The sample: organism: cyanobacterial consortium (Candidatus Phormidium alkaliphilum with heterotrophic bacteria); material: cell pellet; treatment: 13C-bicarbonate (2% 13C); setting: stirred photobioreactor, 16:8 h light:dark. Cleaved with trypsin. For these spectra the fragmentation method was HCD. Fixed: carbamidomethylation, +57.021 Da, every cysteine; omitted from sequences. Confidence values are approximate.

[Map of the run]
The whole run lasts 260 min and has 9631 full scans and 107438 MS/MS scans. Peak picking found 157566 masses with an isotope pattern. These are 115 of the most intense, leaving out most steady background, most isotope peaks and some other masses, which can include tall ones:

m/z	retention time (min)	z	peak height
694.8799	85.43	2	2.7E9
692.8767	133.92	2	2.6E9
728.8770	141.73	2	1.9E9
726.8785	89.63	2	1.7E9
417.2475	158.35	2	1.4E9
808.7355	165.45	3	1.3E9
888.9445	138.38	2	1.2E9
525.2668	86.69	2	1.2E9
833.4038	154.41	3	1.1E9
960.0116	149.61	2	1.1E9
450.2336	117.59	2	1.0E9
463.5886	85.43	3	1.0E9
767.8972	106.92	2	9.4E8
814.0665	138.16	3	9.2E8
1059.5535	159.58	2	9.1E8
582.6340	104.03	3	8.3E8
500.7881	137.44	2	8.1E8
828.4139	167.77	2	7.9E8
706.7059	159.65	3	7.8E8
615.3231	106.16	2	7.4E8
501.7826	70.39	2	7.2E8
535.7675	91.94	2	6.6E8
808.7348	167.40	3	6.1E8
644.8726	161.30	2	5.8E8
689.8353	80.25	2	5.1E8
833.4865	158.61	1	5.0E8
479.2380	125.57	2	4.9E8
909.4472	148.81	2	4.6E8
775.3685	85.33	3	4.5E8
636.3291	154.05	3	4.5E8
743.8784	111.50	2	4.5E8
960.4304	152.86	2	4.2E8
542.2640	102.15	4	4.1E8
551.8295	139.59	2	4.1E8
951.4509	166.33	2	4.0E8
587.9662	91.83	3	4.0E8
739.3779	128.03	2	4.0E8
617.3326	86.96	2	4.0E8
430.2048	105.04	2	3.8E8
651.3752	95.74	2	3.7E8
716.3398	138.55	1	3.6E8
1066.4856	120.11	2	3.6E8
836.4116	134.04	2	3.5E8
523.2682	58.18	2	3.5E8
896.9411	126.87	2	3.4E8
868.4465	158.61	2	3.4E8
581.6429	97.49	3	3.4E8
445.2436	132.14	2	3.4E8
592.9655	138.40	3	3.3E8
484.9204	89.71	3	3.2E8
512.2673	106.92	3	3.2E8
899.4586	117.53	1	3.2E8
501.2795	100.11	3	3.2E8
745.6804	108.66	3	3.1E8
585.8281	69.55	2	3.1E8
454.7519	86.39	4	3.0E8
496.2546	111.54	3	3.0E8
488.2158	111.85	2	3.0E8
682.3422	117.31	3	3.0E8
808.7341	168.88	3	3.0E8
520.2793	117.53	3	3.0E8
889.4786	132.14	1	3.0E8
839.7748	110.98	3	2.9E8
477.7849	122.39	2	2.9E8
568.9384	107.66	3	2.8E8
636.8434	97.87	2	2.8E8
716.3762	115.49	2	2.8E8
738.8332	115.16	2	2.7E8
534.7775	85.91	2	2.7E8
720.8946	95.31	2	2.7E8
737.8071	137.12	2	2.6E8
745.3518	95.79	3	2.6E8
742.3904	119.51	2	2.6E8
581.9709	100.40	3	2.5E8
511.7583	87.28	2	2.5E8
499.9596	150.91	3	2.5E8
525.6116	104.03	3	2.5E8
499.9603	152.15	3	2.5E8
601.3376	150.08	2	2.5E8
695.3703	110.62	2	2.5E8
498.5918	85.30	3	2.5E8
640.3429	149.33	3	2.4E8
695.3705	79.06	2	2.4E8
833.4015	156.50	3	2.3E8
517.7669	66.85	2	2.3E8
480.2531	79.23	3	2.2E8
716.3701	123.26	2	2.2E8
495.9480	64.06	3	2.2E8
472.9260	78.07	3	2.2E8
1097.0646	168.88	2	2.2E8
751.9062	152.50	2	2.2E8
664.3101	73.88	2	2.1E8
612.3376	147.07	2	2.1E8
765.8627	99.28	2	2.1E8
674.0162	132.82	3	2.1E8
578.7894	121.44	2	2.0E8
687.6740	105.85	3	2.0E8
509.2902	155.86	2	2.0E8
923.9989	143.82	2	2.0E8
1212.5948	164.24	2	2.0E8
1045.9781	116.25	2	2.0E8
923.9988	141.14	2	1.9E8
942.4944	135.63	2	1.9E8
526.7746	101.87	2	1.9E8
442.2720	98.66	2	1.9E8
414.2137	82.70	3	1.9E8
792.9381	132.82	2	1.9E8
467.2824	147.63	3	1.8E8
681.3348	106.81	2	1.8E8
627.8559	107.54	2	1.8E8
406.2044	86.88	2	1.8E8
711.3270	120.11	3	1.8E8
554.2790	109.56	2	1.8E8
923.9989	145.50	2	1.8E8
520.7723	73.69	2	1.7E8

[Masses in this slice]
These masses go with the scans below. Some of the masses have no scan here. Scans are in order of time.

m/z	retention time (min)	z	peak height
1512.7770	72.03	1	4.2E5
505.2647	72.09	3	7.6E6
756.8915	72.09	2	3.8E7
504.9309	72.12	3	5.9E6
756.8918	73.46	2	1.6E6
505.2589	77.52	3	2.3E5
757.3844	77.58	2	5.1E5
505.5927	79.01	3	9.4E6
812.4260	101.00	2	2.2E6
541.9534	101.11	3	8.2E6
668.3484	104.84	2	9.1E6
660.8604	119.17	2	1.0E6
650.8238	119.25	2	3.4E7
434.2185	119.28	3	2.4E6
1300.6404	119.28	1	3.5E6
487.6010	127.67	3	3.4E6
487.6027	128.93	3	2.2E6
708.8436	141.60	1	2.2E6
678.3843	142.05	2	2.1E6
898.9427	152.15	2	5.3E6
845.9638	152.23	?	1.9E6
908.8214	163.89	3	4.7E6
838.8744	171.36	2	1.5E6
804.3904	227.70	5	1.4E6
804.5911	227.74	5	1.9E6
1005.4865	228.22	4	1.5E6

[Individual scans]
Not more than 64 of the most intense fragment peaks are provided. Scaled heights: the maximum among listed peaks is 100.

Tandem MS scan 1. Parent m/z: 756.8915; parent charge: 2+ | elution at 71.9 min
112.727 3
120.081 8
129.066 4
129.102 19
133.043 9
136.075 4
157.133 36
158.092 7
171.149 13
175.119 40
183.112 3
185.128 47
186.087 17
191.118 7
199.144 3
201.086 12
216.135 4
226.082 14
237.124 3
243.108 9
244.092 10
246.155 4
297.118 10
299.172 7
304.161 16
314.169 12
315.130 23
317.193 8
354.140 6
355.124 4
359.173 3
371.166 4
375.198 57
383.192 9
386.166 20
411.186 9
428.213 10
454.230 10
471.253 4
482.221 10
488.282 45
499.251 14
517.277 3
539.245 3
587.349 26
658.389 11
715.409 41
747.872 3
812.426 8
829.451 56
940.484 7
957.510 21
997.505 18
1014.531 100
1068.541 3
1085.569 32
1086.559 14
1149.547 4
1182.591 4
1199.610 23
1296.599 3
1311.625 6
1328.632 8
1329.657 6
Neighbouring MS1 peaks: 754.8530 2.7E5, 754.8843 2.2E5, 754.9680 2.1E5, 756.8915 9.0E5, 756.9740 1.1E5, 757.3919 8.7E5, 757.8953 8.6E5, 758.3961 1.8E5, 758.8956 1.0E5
Matched peaks:
175.119	y1+ +R
304.161	y2+ +E
375.198	y3+ +A
488.282	y4+ +I
587.349	y5+ +V
658.389	y6+ +A
715.409	y7+ +G
829.451	y8+ +N
957.510	y9+ +Q
1014.531	y10+ +G
1085.569	y11+ +A
1199.610	y12+ +N
185.128	b2+ +IA
314.169	b3+ +E
428.213	b4+ +N
499.251	b5+ +A
158.092	y1-NH3+
471.253	y4-NH3+
812.426	y8-NH3+
940.484	y9-NH3+
997.505	y10-NH3+
1068.541	y11-NH3+
1182.591	y12-NH3+
1311.625	y13-NH3+
411.186	b4-NH3+
482.221	b5-NH3+
539.245	b6-NH3+
157.133	a2+
129.066	int(AG)
186.087	int(NA)
201.086	int(AE)
226.082	int(EN-H2O)
243.108	int(QN)
244.092	int(EN)
297.118	int(AEN-H2O)
315.130	int(AEN)
371.166	int(NAGQ)
386.166	int(AENA)
Likeliest peptide: IAENAGQNGAVIAER
Chance of being right: 99%

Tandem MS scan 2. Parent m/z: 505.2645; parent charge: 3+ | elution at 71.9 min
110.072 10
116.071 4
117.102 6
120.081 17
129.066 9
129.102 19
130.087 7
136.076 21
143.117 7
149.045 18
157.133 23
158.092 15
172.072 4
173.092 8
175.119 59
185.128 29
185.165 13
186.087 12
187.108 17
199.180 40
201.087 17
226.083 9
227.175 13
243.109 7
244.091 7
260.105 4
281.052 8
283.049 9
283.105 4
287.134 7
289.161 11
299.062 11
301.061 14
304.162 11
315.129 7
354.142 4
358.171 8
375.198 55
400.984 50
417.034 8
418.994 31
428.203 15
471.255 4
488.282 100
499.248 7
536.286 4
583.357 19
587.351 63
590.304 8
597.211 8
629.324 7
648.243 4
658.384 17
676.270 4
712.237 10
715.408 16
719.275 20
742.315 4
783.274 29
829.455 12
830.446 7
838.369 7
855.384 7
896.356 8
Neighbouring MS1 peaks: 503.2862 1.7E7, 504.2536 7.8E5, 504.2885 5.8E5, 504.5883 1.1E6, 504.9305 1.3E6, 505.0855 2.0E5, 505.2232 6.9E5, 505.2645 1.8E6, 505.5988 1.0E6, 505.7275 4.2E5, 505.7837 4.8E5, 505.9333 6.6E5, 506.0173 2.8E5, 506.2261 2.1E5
Matched peaks:
175.119	y1+ +R
304.162	y2+ +E
375.198	y3+ +A
488.282	y4+ +I
587.351	y5+ +V
658.384	y6+ +A
715.408	y7+ +G
829.455	y8+ +N
185.128	b2+ +IA
499.248	b5+ +ENA
158.092	y1-NH3+
287.134	y2-NH3+
358.171	y3-NH3+
471.255	y4-NH3+
838.369	b9-NH3+
157.133	a2+
129.066	int(AG)
172.072	int(NG)
173.092	int(AE-CO)
186.087	int(NA)
201.087	int(AE)
226.083	int(EN-H2O)
243.109	int(QN)
244.091	int(EN)
315.129	int(AEN)
Likeliest peptide: IAENAGQNGAVIAER at M+1
Chance of being right: 99%

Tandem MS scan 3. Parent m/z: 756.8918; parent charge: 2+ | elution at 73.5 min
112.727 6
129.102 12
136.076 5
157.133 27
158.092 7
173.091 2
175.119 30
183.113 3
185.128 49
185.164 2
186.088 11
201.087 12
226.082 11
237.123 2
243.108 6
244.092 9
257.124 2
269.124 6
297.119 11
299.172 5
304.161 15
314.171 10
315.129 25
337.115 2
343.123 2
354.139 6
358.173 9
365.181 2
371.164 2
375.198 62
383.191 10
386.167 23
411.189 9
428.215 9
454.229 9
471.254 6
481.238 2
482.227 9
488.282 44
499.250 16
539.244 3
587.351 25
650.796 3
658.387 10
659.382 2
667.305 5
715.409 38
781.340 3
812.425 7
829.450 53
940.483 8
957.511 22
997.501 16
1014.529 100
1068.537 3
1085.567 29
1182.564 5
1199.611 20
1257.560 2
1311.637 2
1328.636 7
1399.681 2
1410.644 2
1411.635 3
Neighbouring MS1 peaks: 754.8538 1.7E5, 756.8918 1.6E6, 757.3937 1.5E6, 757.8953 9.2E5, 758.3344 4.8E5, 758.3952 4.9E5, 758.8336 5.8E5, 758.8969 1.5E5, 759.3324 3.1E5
The same precursor as scan 1, but 2 min later. Recurring here: that scan's y5+, y6+, y7+, y8+, y9+, y10+, y11+ and y12+.
Matched peaks:
175.119	y1+ +R
304.161	y2+ +E
375.198	y3+ +A
488.282	y4+ +I
587.351	y5+ +V
658.387	y6+ +A
715.409	y7+ +G
829.450	y8+ +N
957.511	y9+ +Q
1014.529	y10+ +G
1085.567	y11+ +A
1199.611	y12+ +N
1399.681	y14+ +AE
185.128	b2+ +IA
314.171	b3+ +E
428.215	b4+ +N
499.250	b5+ +A
158.092	y1-NH3+
358.173	y3-NH3+
471.254	y4-NH3+
812.425	y8-NH3+
940.483	y9-NH3+
997.501	y10-NH3+
1068.537	y11-NH3+
1311.637	y13-NH3+
411.189	b4-NH3+
481.238	b5-H2O+
482.227	b5-NH3+
539.244	b6-NH3+
667.305	b7-NH3+
781.340	b8-NH3+
157.133	a2+
173.091	int(AE-CO)
186.088	int(NA)
201.087	int(AE)
226.082	int(EN-H2O)
243.108	int(QN)
244.092	int(EN)
257.124	int(AGQ)
297.119	int(AEN-H2O)
315.129	int(AEN)
371.164	int(NAGQ)
386.167	int(AENA)
Likeliest peptide: IAENAGQNGAVIAER
Chance of being right: 99%

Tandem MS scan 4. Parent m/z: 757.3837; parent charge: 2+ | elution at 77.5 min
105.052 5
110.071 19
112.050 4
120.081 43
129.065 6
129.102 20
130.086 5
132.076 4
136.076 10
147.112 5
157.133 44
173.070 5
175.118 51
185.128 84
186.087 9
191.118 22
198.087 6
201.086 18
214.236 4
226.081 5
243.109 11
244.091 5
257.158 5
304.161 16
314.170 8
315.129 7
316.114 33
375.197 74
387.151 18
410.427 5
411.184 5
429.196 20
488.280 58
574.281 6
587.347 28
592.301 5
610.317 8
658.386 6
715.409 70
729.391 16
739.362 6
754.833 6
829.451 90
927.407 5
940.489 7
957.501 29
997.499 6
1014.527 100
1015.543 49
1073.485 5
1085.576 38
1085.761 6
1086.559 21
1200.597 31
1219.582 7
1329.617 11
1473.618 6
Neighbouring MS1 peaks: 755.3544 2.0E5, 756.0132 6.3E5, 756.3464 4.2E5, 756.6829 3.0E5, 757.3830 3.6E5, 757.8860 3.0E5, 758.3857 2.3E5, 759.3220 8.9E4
Relative to scan 3, the neutral mass is about 0.98 Da heavier. The peaks in common include that scan's y4+, y5+, y6+, y7+, y8+, y9+, y10+ and y11+. Moved by the same mass: that scan's b4+ to 429.196, y12+ to 1200.597.
Matched peaks:
175.118	y1+ +R
304.161	y2+ +E
375.197	y3+ +A
488.280	y4+ +I
587.347	y5+ +V
658.386	y6+ +A
715.409	y7+ +G
829.451	y8+ +N
957.501	y9+ +Q
1014.527	y10+ +G
1085.576	y11+ +A
1200.597	y12+ +N(deam)
1329.617	y13+ +E
185.128	b2+ +IA
314.170	b3+ +E
429.196	b4+ +N(deam)
927.407	b10+
940.489	y9-NH3+
997.499	y10-NH3+
411.184	b4-H2O+
157.133	a2+
129.065	int(AG)
186.087	int(GQ)
201.086	int(AE)
243.109	int(QN)
244.091	int(N(deam)AG)
316.114	int(AEN(deam))
387.151	int(AEN(deam)A)
Likeliest peptide: IAEN(deam)AGQNGAVIAER
Chance of being right: 99%

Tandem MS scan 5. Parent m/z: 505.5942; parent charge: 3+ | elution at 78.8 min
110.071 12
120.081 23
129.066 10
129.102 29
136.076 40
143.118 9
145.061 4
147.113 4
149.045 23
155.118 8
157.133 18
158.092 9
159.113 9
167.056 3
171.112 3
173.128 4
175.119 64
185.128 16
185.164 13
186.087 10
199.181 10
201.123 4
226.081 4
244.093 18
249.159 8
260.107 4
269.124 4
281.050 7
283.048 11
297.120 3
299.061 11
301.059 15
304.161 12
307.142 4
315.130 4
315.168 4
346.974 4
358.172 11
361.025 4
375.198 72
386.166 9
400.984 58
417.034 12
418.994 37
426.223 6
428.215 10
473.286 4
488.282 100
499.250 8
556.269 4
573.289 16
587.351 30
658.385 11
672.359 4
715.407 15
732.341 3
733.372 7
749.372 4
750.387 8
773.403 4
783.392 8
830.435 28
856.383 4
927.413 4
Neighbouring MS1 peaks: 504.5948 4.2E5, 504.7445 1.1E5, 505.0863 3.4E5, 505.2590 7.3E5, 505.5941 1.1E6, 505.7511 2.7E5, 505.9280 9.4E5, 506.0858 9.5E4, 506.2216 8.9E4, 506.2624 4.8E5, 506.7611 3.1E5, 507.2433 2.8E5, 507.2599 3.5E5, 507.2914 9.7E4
Matched peaks:
175.119	y1+ +R
304.161	y2+ +E
375.198	y3+ +A
488.282	y4+ +I
587.351	y5+ +V
658.385	y6+ +A
715.407	y7+ +G
830.435	y8+ +N(deam)
185.128	b2+ +IA
428.215	b4+ +EN
499.250	b5+ +A
556.269	b6+ +G
856.383	b9+ +QN(deam)G
927.413	b10+ +A
158.092	y1-NH3+
358.172	y3-NH3+
157.133	a2+
129.066	int(AG)
143.118	int(AV-CO)
171.112	int(AV)
186.087	int(NA)
226.081	int(EN-H2O)
244.093	int(EN)
297.120	int(AEN-H2O)
315.130	int(AEN)
386.166	int(AENA)
Likeliest peptide: IAENAGQN(deam)GAVIAER at M+1
Chance of being right: 90%

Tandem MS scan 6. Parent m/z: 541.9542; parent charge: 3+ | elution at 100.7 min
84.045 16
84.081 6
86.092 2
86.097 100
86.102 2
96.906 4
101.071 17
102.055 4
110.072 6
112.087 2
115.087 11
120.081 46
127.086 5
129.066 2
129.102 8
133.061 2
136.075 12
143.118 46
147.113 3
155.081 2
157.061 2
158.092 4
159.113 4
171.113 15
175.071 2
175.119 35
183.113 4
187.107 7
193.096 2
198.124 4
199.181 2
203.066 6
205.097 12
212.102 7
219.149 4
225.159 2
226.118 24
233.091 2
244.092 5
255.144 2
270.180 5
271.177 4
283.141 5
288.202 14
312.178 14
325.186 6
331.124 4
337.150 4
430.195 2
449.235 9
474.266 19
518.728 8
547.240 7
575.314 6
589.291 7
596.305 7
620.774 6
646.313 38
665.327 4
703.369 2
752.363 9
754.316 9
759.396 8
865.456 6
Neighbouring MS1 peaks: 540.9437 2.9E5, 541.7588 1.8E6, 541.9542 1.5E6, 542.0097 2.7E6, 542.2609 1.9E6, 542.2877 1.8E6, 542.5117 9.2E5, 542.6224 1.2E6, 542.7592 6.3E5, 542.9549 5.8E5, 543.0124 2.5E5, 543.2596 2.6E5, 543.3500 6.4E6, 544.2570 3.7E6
Matched peaks:
175.119	y1+ +R
288.202	y2+ +L
474.266	y4+ +GE
589.291	y5+ +D
646.313	y6+ +G
759.396	y7+ +L
752.363	b8+
865.456	b9+ +L
271.177	y2-NH3+
158.092	a2+
84.045	imm. E-H2O
86.097	imm. L/I
101.071	imm. Q
102.055	imm. E
110.072	imm. H
112.087	imm. R-NH3
Likeliest peptide: GQHTVTGALLGDGELR
Chance of being right: 90%

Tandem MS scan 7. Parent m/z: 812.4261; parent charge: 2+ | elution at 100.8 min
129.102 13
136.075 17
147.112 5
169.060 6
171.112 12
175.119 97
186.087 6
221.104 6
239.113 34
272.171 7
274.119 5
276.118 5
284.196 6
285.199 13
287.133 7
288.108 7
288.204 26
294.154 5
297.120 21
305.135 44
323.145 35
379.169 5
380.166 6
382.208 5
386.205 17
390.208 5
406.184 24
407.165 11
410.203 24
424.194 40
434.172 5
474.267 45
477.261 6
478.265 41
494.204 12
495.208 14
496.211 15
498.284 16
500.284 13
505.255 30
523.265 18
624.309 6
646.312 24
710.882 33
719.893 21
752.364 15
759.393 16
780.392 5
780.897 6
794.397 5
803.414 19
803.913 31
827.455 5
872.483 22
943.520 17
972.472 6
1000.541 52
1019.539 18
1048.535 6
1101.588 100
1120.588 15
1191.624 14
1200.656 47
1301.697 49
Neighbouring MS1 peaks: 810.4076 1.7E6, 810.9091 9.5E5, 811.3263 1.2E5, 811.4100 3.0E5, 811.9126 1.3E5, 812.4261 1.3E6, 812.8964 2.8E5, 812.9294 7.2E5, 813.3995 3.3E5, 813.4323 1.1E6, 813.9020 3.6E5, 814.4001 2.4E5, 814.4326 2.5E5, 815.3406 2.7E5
Same neutral mass as scan 6, in a different charge state and at about the same time. Recurring here: that scan's b8+, y1+, y2+, y4+, y6+ and y7+.
Matched peaks:
175.119	y1+ +R
288.204	y2+ +L
474.267	y4+ +GE
646.312	y6+ +GD
759.393	y7+ +L
872.483	y8+ +L
943.520	y9+ +A
1000.541	y10+ +G
1101.588	y11+ +T
1200.656	y12+ +V
1301.697	y13+ +T
186.087	b2+ +GQ
323.145	b3+ +H
424.194	b4+ +T
523.265	b5+ +V
624.309	b6+ +T
752.364	b8+ +GA
710.882	y14-H2O++
169.060	b2-NH3+
305.135	b3-H2O+
406.184	b4-H2O+
407.165	b4-NH3+
505.255	b5-H2O+
803.414	precursor-H2O++
803.913	precursor-NH3++
171.112	int(LG)
221.104	int(HT-H2O)
239.113	int(HT)
284.196	int(LLG)
Likeliest peptide: GQHTVTGALLGDGELR
Chance of being right: 99%

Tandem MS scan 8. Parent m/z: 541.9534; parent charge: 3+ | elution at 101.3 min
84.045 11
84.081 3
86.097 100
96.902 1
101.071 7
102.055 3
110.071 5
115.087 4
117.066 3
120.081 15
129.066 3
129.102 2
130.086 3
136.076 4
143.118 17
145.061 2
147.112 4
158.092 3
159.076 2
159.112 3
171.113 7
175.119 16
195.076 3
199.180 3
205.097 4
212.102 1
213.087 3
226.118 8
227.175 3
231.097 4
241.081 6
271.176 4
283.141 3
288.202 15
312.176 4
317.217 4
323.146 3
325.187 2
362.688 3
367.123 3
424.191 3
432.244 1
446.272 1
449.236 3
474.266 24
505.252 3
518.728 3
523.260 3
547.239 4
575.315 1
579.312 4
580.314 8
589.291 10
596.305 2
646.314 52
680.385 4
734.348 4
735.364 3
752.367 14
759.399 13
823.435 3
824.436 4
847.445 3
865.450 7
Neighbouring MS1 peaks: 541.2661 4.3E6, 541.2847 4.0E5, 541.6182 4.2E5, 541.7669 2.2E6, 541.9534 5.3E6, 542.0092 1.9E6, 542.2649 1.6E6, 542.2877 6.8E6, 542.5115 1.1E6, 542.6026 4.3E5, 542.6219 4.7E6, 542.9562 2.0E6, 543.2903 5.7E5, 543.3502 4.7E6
The same neutral mass as scan 7, in a different charge state and at about the same time. The peaks in common include scan 7's b4+, b5+, b8+, y1+, y2+, y4+, y6+ and y7+.
Matched peaks:
175.119	y1+ +R
288.202	y2+ +L
474.266	y4+ +GE
589.291	y5+ +D
646.314	y6+ +G
759.399	y7+ +L
323.146	b3+ +GQH
424.191	b4+ +T
523.260	b5+ +V
752.367	b8+ +TGA
865.450	b9+ +L
271.176	y2-NH3+
505.252	b5-H2O+
847.445	b9-H2O+
158.092	a2+
129.066	int(GA)
143.118	int(LG-CO)
159.076	int(TG)
171.113	int(LG)
199.180	int(LL-CO)
227.175	int(LL)
84.045	imm. E-H2O
86.097	imm. L/I
101.071	imm. Q
102.055	imm. E
110.071	imm. H
Likeliest peptide: GQHTVTGALLGDGELR
Chance of being right: 99%

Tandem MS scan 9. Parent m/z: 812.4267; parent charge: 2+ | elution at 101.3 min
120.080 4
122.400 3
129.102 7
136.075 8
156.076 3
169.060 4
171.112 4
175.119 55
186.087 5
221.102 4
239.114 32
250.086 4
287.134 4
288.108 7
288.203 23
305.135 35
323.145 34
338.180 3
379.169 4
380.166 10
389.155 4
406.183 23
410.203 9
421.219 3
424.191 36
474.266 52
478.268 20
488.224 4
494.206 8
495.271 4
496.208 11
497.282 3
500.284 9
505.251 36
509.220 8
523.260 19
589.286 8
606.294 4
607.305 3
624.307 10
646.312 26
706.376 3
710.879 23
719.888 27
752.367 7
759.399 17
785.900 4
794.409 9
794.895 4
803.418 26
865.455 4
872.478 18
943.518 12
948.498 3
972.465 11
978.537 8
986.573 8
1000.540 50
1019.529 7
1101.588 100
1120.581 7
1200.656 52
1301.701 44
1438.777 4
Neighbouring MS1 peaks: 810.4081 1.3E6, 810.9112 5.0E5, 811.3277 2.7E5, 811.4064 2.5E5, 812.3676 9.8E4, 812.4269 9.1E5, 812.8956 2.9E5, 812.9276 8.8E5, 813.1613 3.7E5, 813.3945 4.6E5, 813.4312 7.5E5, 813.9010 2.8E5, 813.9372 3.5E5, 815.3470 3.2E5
Same neutral mass as scan 8, in a different charge state and at about the same time. Shared peaks include that scan's b8+, b9+, y1+, y2+, y4+, y5+, y6+ and y7+.
Matched peaks:
175.119	y1+ +R
288.203	y2+ +L
474.266	y4+ +GE
589.286	y5+ +D
646.312	y6+ +G
759.399	y7+ +L
872.478	y8+ +L
943.518	y9+ +A
1000.540	y10+ +G
1101.588	y11+ +T
1200.656	y12+ +V
1301.701	y13+ +T
1438.777	y14+ +H
719.888	y14++
186.087	b2+ +GQ
323.145	b3+ +H
424.191	b4+ +T
523.260	b5+ +V
624.307	b6+ +T
752.367	b8+ +GA
865.455	b9+ +L
978.537	b10+ +L
710.879	y14-H2O++
169.060	b2-NH3+
305.135	b3-H2O+
406.183	b4-H2O+
505.251	b5-H2O+
606.294	b6-H2O+
803.418	precursor-H2O++
171.112	int(LG)
221.102	int(HT-H2O)
239.114	int(HT)
338.180	int(HTV)
Likeliest peptide: GQHTVTGALLGDGELR
Chance of being right: 99%

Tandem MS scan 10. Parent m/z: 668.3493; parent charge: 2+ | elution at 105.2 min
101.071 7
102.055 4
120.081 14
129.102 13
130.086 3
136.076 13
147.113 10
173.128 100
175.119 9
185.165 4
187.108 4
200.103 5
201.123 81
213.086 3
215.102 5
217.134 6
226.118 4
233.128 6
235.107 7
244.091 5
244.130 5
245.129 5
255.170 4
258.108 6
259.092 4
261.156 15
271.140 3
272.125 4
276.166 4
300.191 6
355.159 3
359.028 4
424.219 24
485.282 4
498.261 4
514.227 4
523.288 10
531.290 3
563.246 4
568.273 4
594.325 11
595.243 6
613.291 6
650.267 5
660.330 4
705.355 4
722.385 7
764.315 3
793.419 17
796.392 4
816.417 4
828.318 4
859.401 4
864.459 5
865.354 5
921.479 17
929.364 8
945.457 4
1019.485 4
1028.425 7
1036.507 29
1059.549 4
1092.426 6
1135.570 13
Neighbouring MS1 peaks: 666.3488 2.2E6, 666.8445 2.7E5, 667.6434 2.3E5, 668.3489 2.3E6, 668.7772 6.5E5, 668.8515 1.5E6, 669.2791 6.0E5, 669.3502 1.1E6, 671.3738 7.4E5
Matched peaks:
147.113	y1+ +K
261.156	y2+ +N
424.219	y3+ +Y
523.288	y4+ +V
594.325	y5+ +A
722.385	y6+ +Q
793.419	y7+ +A
864.459	y8+ +A
921.479	y9+ +G
1036.507	y10+ +D
1135.570	y11+ +V
201.123	b2+ +SL
300.191	b3+ +V
129.102	y1-H2O+
130.086	y1-NH3+
244.130	y2-NH3+
705.355	y6-NH3+
1019.485	y10-NH3+
173.128	a2+
187.108	int(VD-CO)
200.103	int(AQ)
215.102	int(VD)
244.091	int(DGA)
271.140	int(AAQ)
272.125	int(VDG)
101.071	imm. Q
136.076	imm. Y
Likeliest peptide: SLVDGAAQAVYNK
Chance of being right: 99%

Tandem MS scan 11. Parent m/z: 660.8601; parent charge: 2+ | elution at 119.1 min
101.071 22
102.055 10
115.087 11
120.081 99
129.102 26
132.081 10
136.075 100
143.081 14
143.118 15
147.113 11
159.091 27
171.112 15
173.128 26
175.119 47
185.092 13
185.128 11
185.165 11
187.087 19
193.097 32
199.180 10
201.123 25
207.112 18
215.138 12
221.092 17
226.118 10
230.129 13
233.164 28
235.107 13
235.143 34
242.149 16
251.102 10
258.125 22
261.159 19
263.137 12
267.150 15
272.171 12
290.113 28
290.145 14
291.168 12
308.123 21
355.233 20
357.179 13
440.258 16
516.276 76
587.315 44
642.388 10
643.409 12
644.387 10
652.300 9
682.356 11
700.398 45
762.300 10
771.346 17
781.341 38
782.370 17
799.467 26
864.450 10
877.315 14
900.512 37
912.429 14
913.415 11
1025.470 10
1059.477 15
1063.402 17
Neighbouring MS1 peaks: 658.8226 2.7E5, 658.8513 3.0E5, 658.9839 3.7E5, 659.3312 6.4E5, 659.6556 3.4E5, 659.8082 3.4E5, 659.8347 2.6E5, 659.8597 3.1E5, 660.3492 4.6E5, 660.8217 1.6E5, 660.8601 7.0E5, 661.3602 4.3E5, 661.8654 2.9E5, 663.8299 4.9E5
Matched peaks:
147.113	y1+ +K
291.168	y3+ +GS
516.276	y5+ +PQ
587.315	y6+ +A
700.398	y7+ +L
799.467	y8+ +V
900.512	y9+ +T
221.092	b2+ +GY
308.123	b3+ +S
129.102	y1-H2O+
290.113	b3-H2O+
193.097	a2+
101.071	imm. Q
136.075	imm. Y
Likeliest peptide: GYSLTVLAPQGSK
Chance of being right: 99%

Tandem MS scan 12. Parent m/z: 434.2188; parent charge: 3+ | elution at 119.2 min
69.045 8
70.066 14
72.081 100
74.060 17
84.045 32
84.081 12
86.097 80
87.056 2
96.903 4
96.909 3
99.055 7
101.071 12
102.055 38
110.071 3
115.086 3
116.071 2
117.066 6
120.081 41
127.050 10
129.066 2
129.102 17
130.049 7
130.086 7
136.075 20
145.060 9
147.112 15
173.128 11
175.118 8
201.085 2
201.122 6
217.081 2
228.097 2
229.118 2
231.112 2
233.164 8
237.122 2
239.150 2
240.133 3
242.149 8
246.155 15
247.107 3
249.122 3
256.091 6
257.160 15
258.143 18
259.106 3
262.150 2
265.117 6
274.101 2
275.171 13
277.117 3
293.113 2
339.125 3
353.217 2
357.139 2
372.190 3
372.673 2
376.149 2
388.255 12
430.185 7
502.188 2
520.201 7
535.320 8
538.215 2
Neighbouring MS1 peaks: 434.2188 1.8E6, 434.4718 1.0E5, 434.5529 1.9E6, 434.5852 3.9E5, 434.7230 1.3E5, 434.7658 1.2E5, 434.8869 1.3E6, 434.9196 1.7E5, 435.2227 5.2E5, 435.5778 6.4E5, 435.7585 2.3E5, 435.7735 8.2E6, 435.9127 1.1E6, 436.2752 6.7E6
Matched peaks:
147.112	y1+ +K
74.060	y1++
275.171	y2+ +Q
388.255	y3+ +L
535.320	y4+ +F
145.060	b2+ +GS
274.101	b3+ +E
538.215	b5+ +YT
129.102	y1-H2O+
130.086	y1-NH3+
257.160	y2-H2O+
258.143	y2-NH3+
127.050	b2-H2O+
256.091	b3-H2O+
520.201	b5-H2O+
117.066	a2+
173.128	int(TV-CO)
201.122	int(TV)
217.081	int(SE)
229.118	int(VE)
237.122	int(YT-CO)
242.149	int(LQ)
247.107	int(YT-H2O)
249.122	int(EF-CO)
259.106	int(EF-H2O)
265.117	int(YT)
277.117	int(EF)
293.113	int(EY)
72.081	imm. V
84.045	imm. E-H2O
84.081	imm. K-NH3
86.097	imm. L/I
101.071	imm. Q
102.055	imm. E
120.081	imm. F
136.075	imm. Y
Likeliest peptide: GSEYTVEFLQK
Chance of being right: 99%

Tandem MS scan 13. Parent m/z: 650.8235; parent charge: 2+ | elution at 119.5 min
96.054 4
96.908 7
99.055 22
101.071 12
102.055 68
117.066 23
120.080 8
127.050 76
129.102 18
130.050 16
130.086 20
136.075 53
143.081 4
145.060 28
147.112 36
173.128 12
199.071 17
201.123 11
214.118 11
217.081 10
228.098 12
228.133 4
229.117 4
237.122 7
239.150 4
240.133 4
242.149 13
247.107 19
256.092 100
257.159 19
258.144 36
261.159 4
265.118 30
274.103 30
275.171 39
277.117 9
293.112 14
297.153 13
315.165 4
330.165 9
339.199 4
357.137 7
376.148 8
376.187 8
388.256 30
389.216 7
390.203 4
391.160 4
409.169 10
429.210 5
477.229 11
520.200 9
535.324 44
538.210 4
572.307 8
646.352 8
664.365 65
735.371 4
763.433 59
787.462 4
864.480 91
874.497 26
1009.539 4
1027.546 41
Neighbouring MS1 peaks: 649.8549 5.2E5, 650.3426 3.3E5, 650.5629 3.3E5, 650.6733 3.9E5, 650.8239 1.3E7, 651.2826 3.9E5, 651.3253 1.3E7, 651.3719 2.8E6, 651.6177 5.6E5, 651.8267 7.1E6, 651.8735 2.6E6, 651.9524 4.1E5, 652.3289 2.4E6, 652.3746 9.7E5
The same neutral mass as scan 12, in a different charge state and at about the same time. The peaks in common include scan 12's b2+, b3+, b5+, y1+, y2+, y3+ and y4+.
Matched peaks:
147.112	y1+ +K
275.171	y2+ +Q
388.256	y3+ +L
535.324	y4+ +F
664.365	y5+ +E
763.433	y6+ +V
864.480	y7+ +T
1027.546	y8+ +Y
145.060	b2+ +GS
274.103	b3+ +E
538.210	b5+ +YT
129.102	y1-H2O+
130.086	y1-NH3+
257.159	y2-H2O+
258.144	y2-NH3+
646.352	y5-H2O+
1009.539	y8-H2O+
127.050	b2-H2O+
256.092	b3-H2O+
520.200	b5-H2O+
117.066	a2+
173.128	int(TV-CO)
199.071	int(SE-H2O)
201.123	int(TV)
217.081	int(SE)
229.117	int(VE)
237.122	int(YT-CO)
242.149	int(LQ)
247.107	int(YT-H2O)
261.159	int(FL)
265.118	int(YT)
277.117	int(EF)
293.112	int(EY)
330.165	int(TVE)
376.187	int(VEF)
389.216	int(FLQ)
390.203	int(EFL)
477.229	int(TVEF)
101.071	imm. Q
102.055	imm. E
120.080	imm. F
136.075	imm. Y
Likeliest peptide: GSEYTVEFLQK
Chance of being right: 99%
Likely also present: AAATISANAATIVK (2+), giving b2+ 143.081, b3+ 214.118, b4+ 315.165, y8+ 787.462, y9+ 874.497

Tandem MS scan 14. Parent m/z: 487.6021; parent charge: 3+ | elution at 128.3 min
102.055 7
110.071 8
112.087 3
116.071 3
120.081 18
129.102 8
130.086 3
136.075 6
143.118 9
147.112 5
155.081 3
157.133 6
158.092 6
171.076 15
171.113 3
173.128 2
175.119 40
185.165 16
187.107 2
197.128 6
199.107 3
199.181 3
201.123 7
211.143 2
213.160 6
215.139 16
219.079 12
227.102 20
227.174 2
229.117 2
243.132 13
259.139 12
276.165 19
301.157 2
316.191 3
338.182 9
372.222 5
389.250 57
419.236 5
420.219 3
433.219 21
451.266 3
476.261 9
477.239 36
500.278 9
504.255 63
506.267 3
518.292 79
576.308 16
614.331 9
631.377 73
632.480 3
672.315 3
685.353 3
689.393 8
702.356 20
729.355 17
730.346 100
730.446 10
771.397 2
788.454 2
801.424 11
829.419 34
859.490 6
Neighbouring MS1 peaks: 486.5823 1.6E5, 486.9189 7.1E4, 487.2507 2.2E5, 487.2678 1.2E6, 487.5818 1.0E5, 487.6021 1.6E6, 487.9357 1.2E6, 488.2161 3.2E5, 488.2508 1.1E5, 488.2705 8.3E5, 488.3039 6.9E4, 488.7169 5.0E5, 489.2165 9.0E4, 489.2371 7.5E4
Matched peaks:
175.119	y1+ +R
276.165	y2+ +T
389.250	y3+ +L
518.292	y4+ +E
631.377	y5+ +L
316.191	y5++
730.446	y6+ +V
859.490	y7+ +E
433.219	b3+ +RFE
504.255	b4+ +A
301.157	b5++ +P
730.346	b6+ +E
829.419	b7+ +V
158.092	y1-NH3+
259.139	y2-NH3+
372.222	y3-NH3+
500.278	y4-H2O+
476.261	a4+
702.356	a6+
801.424	a7+
185.165	int(VL-CO)
197.128	int(LT-H2O)
199.107	int(PE-CO)
201.123	int(EV-CO)
213.160	int(VL)
215.139	int(LT)
227.102	int(PE)
229.117	int(EV)
243.132	int(LE)
102.055	imm. E
112.087	imm. R-NH3
120.081	imm. F
Likeliest peptide: RFEAPEVLELTR at M+1
Chance of being right: 99%

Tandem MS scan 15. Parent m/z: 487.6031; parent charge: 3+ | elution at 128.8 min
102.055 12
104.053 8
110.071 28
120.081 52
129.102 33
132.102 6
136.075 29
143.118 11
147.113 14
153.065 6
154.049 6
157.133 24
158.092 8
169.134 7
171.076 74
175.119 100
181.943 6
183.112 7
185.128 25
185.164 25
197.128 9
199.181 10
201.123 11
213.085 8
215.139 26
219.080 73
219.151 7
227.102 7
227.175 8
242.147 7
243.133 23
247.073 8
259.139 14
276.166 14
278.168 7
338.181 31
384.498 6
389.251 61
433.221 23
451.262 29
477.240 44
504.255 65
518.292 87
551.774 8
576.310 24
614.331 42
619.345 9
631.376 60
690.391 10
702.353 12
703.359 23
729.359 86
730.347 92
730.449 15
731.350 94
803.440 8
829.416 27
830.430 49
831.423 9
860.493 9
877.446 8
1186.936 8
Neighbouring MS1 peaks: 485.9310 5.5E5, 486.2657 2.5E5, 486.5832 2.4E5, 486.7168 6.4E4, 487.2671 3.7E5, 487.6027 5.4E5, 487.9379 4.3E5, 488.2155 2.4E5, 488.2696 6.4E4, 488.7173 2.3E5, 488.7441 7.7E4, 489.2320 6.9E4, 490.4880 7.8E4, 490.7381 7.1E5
Matched peaks:
175.119	y1+ +R
276.166	y2+ +T
389.251	y3+ +L
518.292	y4+ +E
631.376	y5+ +L
730.449	y6+ +V
433.221	b3+ +RFE
504.255	b4+ +A
730.347	b6+ +PE
829.416	b7+ +V
158.092	y1-NH3+
259.139	y2-NH3+
702.353	a6+
102.055	imm. E
120.081	imm. F
703.359	a6+ isotope
731.350	b6+ isotope
Likeliest peptide: RFEAPEVLELTR at M+1
Chance of being right: 99%

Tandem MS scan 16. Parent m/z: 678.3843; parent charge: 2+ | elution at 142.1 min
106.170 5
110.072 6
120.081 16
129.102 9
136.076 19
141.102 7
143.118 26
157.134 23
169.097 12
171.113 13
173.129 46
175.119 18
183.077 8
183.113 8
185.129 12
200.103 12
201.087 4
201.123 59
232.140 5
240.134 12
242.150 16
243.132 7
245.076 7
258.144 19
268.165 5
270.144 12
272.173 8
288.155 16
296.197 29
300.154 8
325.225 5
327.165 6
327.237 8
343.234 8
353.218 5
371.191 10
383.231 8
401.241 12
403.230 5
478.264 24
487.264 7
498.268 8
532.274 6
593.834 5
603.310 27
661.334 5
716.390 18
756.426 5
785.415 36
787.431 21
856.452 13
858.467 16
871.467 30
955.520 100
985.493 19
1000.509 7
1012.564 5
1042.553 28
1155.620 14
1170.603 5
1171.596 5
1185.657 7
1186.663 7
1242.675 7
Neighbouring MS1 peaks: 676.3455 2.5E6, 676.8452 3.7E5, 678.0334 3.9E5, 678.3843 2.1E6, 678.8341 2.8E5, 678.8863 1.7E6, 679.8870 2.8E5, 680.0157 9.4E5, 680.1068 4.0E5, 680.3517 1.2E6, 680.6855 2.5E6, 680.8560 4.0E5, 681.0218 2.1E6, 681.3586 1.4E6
Matched peaks:
175.119	y1+ +R
403.230	y3+ +VE
532.274	y4+ +E
603.310	y5+ +A
716.390	y6+ +I
787.431	y7+ +A
858.467	y8+ +A
955.520	y9+ +P
478.264	y9++
1042.553	y10+ +S
1242.675	y12+ +SL
201.123	b2+ +IS
401.241	b4+ +LS
183.113	b2-H2O+
296.197	b3-H2O+
383.231	b4-H2O+
173.129	a2+
141.102	int(PA-CO)
157.134	int(AI-CO)
169.097	int(PA)
183.077	int(AE-H2O)
185.129	int(AI)
201.087	int(AE)
240.134	int(PAA)
270.144	int(SLS-H2O)
288.155	int(SLS)
300.154	int(AEV)
327.165	int(SPAA)
353.218	int(PAAI)
Likeliest peptide: ISLSPAAIAEVER
Chance of being right: 90%

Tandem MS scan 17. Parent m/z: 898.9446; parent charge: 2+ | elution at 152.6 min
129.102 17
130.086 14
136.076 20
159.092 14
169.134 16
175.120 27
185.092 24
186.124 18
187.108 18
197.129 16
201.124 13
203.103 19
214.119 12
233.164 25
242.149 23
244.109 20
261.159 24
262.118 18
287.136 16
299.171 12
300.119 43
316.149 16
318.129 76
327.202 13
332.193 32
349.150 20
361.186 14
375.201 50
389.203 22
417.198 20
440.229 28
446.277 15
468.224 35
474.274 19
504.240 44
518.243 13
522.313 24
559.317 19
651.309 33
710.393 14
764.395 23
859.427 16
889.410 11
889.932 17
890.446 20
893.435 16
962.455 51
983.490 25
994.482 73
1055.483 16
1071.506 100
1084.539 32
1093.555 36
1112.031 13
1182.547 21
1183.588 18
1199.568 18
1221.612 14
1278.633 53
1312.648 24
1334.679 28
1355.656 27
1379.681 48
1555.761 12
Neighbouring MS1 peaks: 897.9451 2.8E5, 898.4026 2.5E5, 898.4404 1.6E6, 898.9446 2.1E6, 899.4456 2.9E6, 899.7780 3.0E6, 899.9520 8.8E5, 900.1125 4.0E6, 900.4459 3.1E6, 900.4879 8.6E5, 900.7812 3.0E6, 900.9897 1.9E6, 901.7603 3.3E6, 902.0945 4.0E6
Matched peaks:
175.120	y1+ +R
375.201	y3+ +AE
559.317	y5+ +AL
859.427	y8+ +NAD
1071.506	y10+ +PD
1199.568	y11+ +Q
1312.648	y12+ +I
1555.761	y14+ +GW
242.149	b2+ +QL
299.171	b3+ +G
287.136	y2-NH3+
1182.547	y11-NH3+
468.224	b4-NH3+
889.932	precursor-H2O++
890.446	precursor-NH3++
159.092	imm. W
Likeliest peptide: QLGWIQPDNADALAER
Chance of being right: 90%

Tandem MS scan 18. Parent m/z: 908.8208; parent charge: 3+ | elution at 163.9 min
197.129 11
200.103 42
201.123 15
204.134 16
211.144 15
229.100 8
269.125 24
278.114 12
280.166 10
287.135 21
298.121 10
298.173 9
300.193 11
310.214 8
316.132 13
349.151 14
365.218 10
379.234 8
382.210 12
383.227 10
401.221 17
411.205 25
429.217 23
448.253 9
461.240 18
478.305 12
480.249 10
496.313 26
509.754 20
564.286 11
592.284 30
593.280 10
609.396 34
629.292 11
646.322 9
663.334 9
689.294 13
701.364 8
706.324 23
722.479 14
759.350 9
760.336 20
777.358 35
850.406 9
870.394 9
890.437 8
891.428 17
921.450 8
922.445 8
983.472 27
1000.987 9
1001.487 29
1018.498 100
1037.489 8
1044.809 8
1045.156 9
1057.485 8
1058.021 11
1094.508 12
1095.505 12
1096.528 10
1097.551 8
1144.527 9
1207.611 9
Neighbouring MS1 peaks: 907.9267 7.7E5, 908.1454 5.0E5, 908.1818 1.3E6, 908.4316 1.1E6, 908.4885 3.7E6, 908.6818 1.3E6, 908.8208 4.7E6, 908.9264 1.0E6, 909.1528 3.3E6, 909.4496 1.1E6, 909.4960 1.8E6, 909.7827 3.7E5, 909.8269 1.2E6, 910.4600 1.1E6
Matched peaks:
448.253	y4+
850.406	y7+ +CLE
921.450	y8+ +A
1018.498	y9+ +P
509.754	y9++
1001.487	y18++
1058.021	y19++ +I
1207.611	y22++ +SVL
211.144	b2+ +IP
310.214	b3+ +V
496.313	b5+ +SV
609.396	b6+ +L
722.479	b7+ +I
379.234	b4-H2O+
478.305	b5-H2O+
300.193	int(SVL)
383.227	int(PVSV)
922.445	y8+ isotope
Likeliest peptide: IPVSVLIPAKN(deam)EESNLPACLESVSR at M+1
Chance of being right: 45%
Runners-up: IPVSVLIPAKNEESN(deam)LPACLESVSR at M+1 (35%); IPVSVLIPAKNEESNLPACLESVSR at M+2 (10%)

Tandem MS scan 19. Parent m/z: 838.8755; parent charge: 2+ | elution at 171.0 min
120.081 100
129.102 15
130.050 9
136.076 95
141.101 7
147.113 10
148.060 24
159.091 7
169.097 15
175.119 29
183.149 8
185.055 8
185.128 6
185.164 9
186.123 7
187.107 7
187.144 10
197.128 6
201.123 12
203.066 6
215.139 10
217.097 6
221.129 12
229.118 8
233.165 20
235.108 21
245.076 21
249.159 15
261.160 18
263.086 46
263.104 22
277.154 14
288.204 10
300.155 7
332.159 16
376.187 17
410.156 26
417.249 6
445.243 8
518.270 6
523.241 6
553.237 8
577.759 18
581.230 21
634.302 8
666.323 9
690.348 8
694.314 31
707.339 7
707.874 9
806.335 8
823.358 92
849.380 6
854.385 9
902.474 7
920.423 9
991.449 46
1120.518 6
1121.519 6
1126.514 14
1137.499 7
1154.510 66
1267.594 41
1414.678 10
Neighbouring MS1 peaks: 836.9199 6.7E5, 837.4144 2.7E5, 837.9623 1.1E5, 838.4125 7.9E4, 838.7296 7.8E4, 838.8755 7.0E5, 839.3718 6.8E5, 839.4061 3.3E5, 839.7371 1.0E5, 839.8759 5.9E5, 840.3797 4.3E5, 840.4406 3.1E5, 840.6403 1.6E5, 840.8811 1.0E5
Matched peaks:
148.060	y1+ +E
263.086	y2+ +D
410.156	y3+ +F
523.241	y4+ +L
854.385	y7+ +PAY
581.230	b5+
694.314	b6+ +L
823.358	b7+ +E
991.449	b9+ +PA
1154.510	b10+ +Y
577.759	b10++
1267.594	b11+ +L
634.302	b11++
1414.678	b12+ +F
130.050	y1-H2O+
245.076	y2-H2O+
806.335	b7-NH3+
553.237	a5+
666.323	a6+
1126.514	a10+
141.101	int(PA-CO)
169.097	int(PA)
233.165	int(LF-CO)
235.108	int(AY)
249.159	int(YL-CO)
261.160	int(LF)
263.104	int(FD)
277.154	int(YL)
332.159	int(PAY)
376.187	int(LFD)
445.243	int(PAYL)
707.339	int(PAYLFD)
120.081	imm. F
136.076	imm. Y
Likeliest peptide: NDVDHLEPAYLFDE
Chance of being right: 99%

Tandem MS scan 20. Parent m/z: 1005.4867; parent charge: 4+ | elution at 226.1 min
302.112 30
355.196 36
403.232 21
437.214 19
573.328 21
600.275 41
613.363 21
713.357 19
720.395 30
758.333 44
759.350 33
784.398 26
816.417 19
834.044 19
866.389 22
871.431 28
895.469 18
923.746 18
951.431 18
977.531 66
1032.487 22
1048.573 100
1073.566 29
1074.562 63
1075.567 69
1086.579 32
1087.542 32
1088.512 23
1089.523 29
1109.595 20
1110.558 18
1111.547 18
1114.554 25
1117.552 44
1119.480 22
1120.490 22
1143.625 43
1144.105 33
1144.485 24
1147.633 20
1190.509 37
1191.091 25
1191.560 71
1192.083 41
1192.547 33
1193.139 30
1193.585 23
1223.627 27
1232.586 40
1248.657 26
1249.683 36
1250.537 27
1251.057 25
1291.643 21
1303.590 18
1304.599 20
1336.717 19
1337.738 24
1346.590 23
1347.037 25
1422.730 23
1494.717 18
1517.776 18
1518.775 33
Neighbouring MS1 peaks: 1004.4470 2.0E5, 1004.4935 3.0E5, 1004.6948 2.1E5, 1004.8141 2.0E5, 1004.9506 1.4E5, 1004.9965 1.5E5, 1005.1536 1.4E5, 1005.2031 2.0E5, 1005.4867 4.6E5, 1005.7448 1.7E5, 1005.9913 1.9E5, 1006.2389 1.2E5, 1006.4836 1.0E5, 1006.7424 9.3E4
Matched peaks:
573.328	y5+
720.395	y6+ +F
977.531	y9+ +GTV
1048.573	y10+ +A
1147.633	y11+ +V
1517.776	y15+
816.417	y16++ +N
1119.480	b10+
1190.509	b11+ +A
1303.590	b12+ +L
355.196	y3-H2O+
1088.512	y20-H2O++
403.232	int(FAAL)
1120.490	b10+ isotope
1304.599	b12+ isotope
1518.775	y15+ isotope
Likeliest peptide: DVGFTHEDFAALLDKYDYHFNPGDTVAGTVFSIEPK at M+3
Chance of being right: 90%

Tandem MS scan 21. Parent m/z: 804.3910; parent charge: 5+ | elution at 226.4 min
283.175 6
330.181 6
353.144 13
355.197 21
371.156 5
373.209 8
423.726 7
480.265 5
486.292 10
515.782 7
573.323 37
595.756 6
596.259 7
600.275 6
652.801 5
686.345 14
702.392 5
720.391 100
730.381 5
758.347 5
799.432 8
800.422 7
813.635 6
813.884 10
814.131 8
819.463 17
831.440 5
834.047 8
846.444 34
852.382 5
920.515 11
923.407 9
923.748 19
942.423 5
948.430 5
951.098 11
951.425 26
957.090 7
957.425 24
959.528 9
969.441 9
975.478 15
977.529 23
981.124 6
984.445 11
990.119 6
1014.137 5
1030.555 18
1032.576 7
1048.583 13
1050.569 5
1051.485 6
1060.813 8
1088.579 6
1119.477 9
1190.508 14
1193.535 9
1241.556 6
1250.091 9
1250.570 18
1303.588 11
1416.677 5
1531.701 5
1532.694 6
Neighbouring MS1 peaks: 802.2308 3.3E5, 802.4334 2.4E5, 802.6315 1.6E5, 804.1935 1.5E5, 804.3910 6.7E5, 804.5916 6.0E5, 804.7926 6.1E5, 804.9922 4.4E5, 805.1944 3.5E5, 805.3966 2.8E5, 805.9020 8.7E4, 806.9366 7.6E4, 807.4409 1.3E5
Matched peaks:
373.209	y3+ +EPK
486.292	y4+ +I
573.323	y5+ +S
720.391	y6+ +F
819.463	y7+ +V
920.515	y8+ +T
977.529	y9+ +G
1048.583	y10+ +A
1119.477	b10+
1190.508	b11+ +A
595.756	b11++
1303.588	b12+ +L
1416.677	b13+ +L
1531.701	b14+ +D
969.441	b17++ +KYD
1250.091	b21++
923.407	b24+++ +PGD
957.090	b25+++ +T
990.119	b26+++ +V
355.197	y3-H2O+
702.392	y6-H2O+
959.528	y9-H2O+
480.265	y9-H2O++
1030.555	y10-H2O+
515.782	y10-H2O++
1241.556	b21-NH3++
371.156	int(PGDT)
596.259	b11++ isotope
923.748	b24+++ isotope
957.425	b25+++ isotope
1532.694	b14+ isotope
Likeliest peptide: DVGFTHEDFAALLDKYDYHFNPGDTVAGTVFSIEPK at M+2
Chance of being right: 75%
Runners-up: DVGFTHEDFAALLDKYDYHFN(deam)PGDTVAGTVFSIEPK at M+1 (10%)

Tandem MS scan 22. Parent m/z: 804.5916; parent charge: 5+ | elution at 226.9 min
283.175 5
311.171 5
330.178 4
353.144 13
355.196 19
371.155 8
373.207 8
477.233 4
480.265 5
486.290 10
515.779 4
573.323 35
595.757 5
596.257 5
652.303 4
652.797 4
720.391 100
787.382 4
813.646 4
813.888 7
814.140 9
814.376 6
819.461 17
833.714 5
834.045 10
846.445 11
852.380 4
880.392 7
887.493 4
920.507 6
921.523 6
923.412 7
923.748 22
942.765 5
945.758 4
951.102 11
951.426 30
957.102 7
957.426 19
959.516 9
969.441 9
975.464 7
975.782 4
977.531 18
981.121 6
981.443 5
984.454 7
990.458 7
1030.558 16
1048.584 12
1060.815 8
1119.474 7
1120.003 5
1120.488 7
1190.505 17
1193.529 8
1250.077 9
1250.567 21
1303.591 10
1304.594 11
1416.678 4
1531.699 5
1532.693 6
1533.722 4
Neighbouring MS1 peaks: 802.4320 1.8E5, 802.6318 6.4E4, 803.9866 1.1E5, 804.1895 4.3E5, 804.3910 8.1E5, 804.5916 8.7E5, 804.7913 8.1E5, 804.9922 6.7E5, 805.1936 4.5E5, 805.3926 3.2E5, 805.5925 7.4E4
Matched peaks:
373.207	y3+ +EPK
486.290	y4+ +I
573.323	y5+ +S
720.391	y6+ +F
819.461	y7+ +V
920.507	y8+ +T
977.531	y9+ +G
1119.474	b10+
1190.505	b11+ +A
595.757	b11++
1303.591	b12+ +L
652.303	b12++
1416.678	b13+ +L
1531.699	b14+ +D
969.441	b17++ +KYD
1250.077	b21++
833.714	b21+++
923.412	b24+++ +PGD
957.102	b25+++ +T
355.196	y3-H2O+
959.516	y9-H2O+
480.265	y9-H2O++
1030.558	y10-H2O+
515.779	y10-H2O++
371.155	int(PGDT)
477.233	int(FSIE)
596.257	b11++ isotope
834.045	b21+++ isotope
923.748	b24+++ isotope
1304.594	b12+ isotope
1532.693	b14+ isotope
Likeliest peptide: DVGFTHEDFAALLDKYDYHFNPGDTVAGTVFSIEPK at M+3
Chance of being right: 85%
Runners-up: DVGFTHEDFAALLDKYDYHFN(deam)PGDTVAGTVFSIEPK at M+2 (5%)

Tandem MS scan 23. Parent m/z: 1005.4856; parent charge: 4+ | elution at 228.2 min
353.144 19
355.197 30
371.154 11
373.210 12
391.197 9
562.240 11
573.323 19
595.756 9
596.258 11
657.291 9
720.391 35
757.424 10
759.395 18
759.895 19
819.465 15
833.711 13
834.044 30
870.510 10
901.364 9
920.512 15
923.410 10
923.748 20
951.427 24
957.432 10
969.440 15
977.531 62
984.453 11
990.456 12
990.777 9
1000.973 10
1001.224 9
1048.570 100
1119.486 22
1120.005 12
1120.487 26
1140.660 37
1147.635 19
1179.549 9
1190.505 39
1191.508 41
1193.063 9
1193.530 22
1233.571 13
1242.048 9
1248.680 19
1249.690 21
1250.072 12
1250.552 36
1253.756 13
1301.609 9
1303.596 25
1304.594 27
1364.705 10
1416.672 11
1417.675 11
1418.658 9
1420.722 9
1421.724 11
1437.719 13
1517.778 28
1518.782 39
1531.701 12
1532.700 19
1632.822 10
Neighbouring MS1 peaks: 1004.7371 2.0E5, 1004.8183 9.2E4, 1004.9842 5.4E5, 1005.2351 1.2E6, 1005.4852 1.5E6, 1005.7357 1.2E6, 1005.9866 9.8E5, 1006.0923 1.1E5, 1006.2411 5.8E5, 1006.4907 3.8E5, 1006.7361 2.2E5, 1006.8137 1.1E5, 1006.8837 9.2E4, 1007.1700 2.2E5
Matched peaks:
373.210	y3+ +EPK
573.323	y5+ +SI
720.391	y6+ +F
819.465	y7+ +V
920.512	y8+ +T
977.531	y9+ +G
1048.570	y10+ +A
1147.635	y11+ +V
1248.680	y12+ +T
1420.722	y14+ +GD
1517.778	y15+ +P
759.395	y15++
1632.822	y16+ +N(deam)
1179.549	y21++
657.291	b6+
901.364	b8+ +ED
1119.486	b10+ +FA
1190.505	b11+ +A
595.756	b11++
1303.596	b12+ +L
1416.672	b13+ +L
1531.701	b14+ +D
969.440	b17++ +KYD
1193.063	b20++ +YHF
1250.552	b21++ +N(deam)
834.044	b21+++
923.748	b24+++ +PGD
957.432	b25+++ +T
990.456	b26+++ +V
355.197	y3-H2O+
1242.048	b21-NH3++
371.154	int(PGDT)
596.258	b11++ isotope
759.895	y15++ isotope
1120.487	b10+ isotope
1191.508	b11+ isotope
1249.690	y12+ isotope
1304.594	b12+ isotope
1417.675	b13+ isotope
1421.724	y14+ isotope
1518.782	y15+ isotope
1532.700	b14+ isotope
Likeliest peptide: DVGFTHEDFAALLDKYDYHFN(deam)PGDTVAGTVFSIEPK at M+2
Chance of being right: 55%
Runners-up: DVGFTHEDFAALLDKYDYHFNPGDTVAGTVFSIEPK at M+3 (35%)

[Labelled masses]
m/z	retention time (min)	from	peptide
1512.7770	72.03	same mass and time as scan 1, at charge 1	IAENAGQNGAVIAER
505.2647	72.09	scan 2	IAENAGQNGAVIAER at M+1
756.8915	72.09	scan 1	IAENAGQNGAVIAER
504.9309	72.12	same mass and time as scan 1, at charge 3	IAENAGQNGAVIAER
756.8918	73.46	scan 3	IAENAGQNGAVIAER
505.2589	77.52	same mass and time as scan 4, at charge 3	IAEN(deam)AGQNGAVIAER
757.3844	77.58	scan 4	IAEN(deam)AGQNGAVIAER
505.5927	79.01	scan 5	IAENAGQN(deam)GAVIAER at M+1
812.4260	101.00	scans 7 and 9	GQHTVTGALLGDGELR
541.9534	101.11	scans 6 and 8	GQHTVTGALLGDGELR
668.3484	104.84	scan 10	SLVDGAAQAVYNK
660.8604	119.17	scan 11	GYSLTVLAPQGSK
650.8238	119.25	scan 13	GSEYTVEFLQK
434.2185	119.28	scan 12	GSEYTVEFLQK
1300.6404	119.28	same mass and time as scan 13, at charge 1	GSEYTVEFLQK
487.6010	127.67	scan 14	RFEAPEVLELTR at M+1
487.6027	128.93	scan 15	RFEAPEVLELTR at M+1
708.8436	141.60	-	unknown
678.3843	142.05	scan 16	ISLSPAAIAEVER
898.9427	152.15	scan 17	QLGWIQPDNADALAER
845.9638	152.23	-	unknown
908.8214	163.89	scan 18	IPVSVLIPAKN(deam)EESNLPACLESVSR at M+1 (uncertain)
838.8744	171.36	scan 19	NDVDHLEPAYLFDE
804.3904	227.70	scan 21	DVGFTHEDFAALLDKYDYHFNPGDTVAGTVFSIEPK at M+2 (uncertain)
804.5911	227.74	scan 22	DVGFTHEDFAALLDKYDYHFNPGDTVAGTVFSIEPK at M+3
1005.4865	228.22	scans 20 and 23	DVGFTHEDFAALLDKYDYHFNPGDTVAGTVFSIEPK at M+3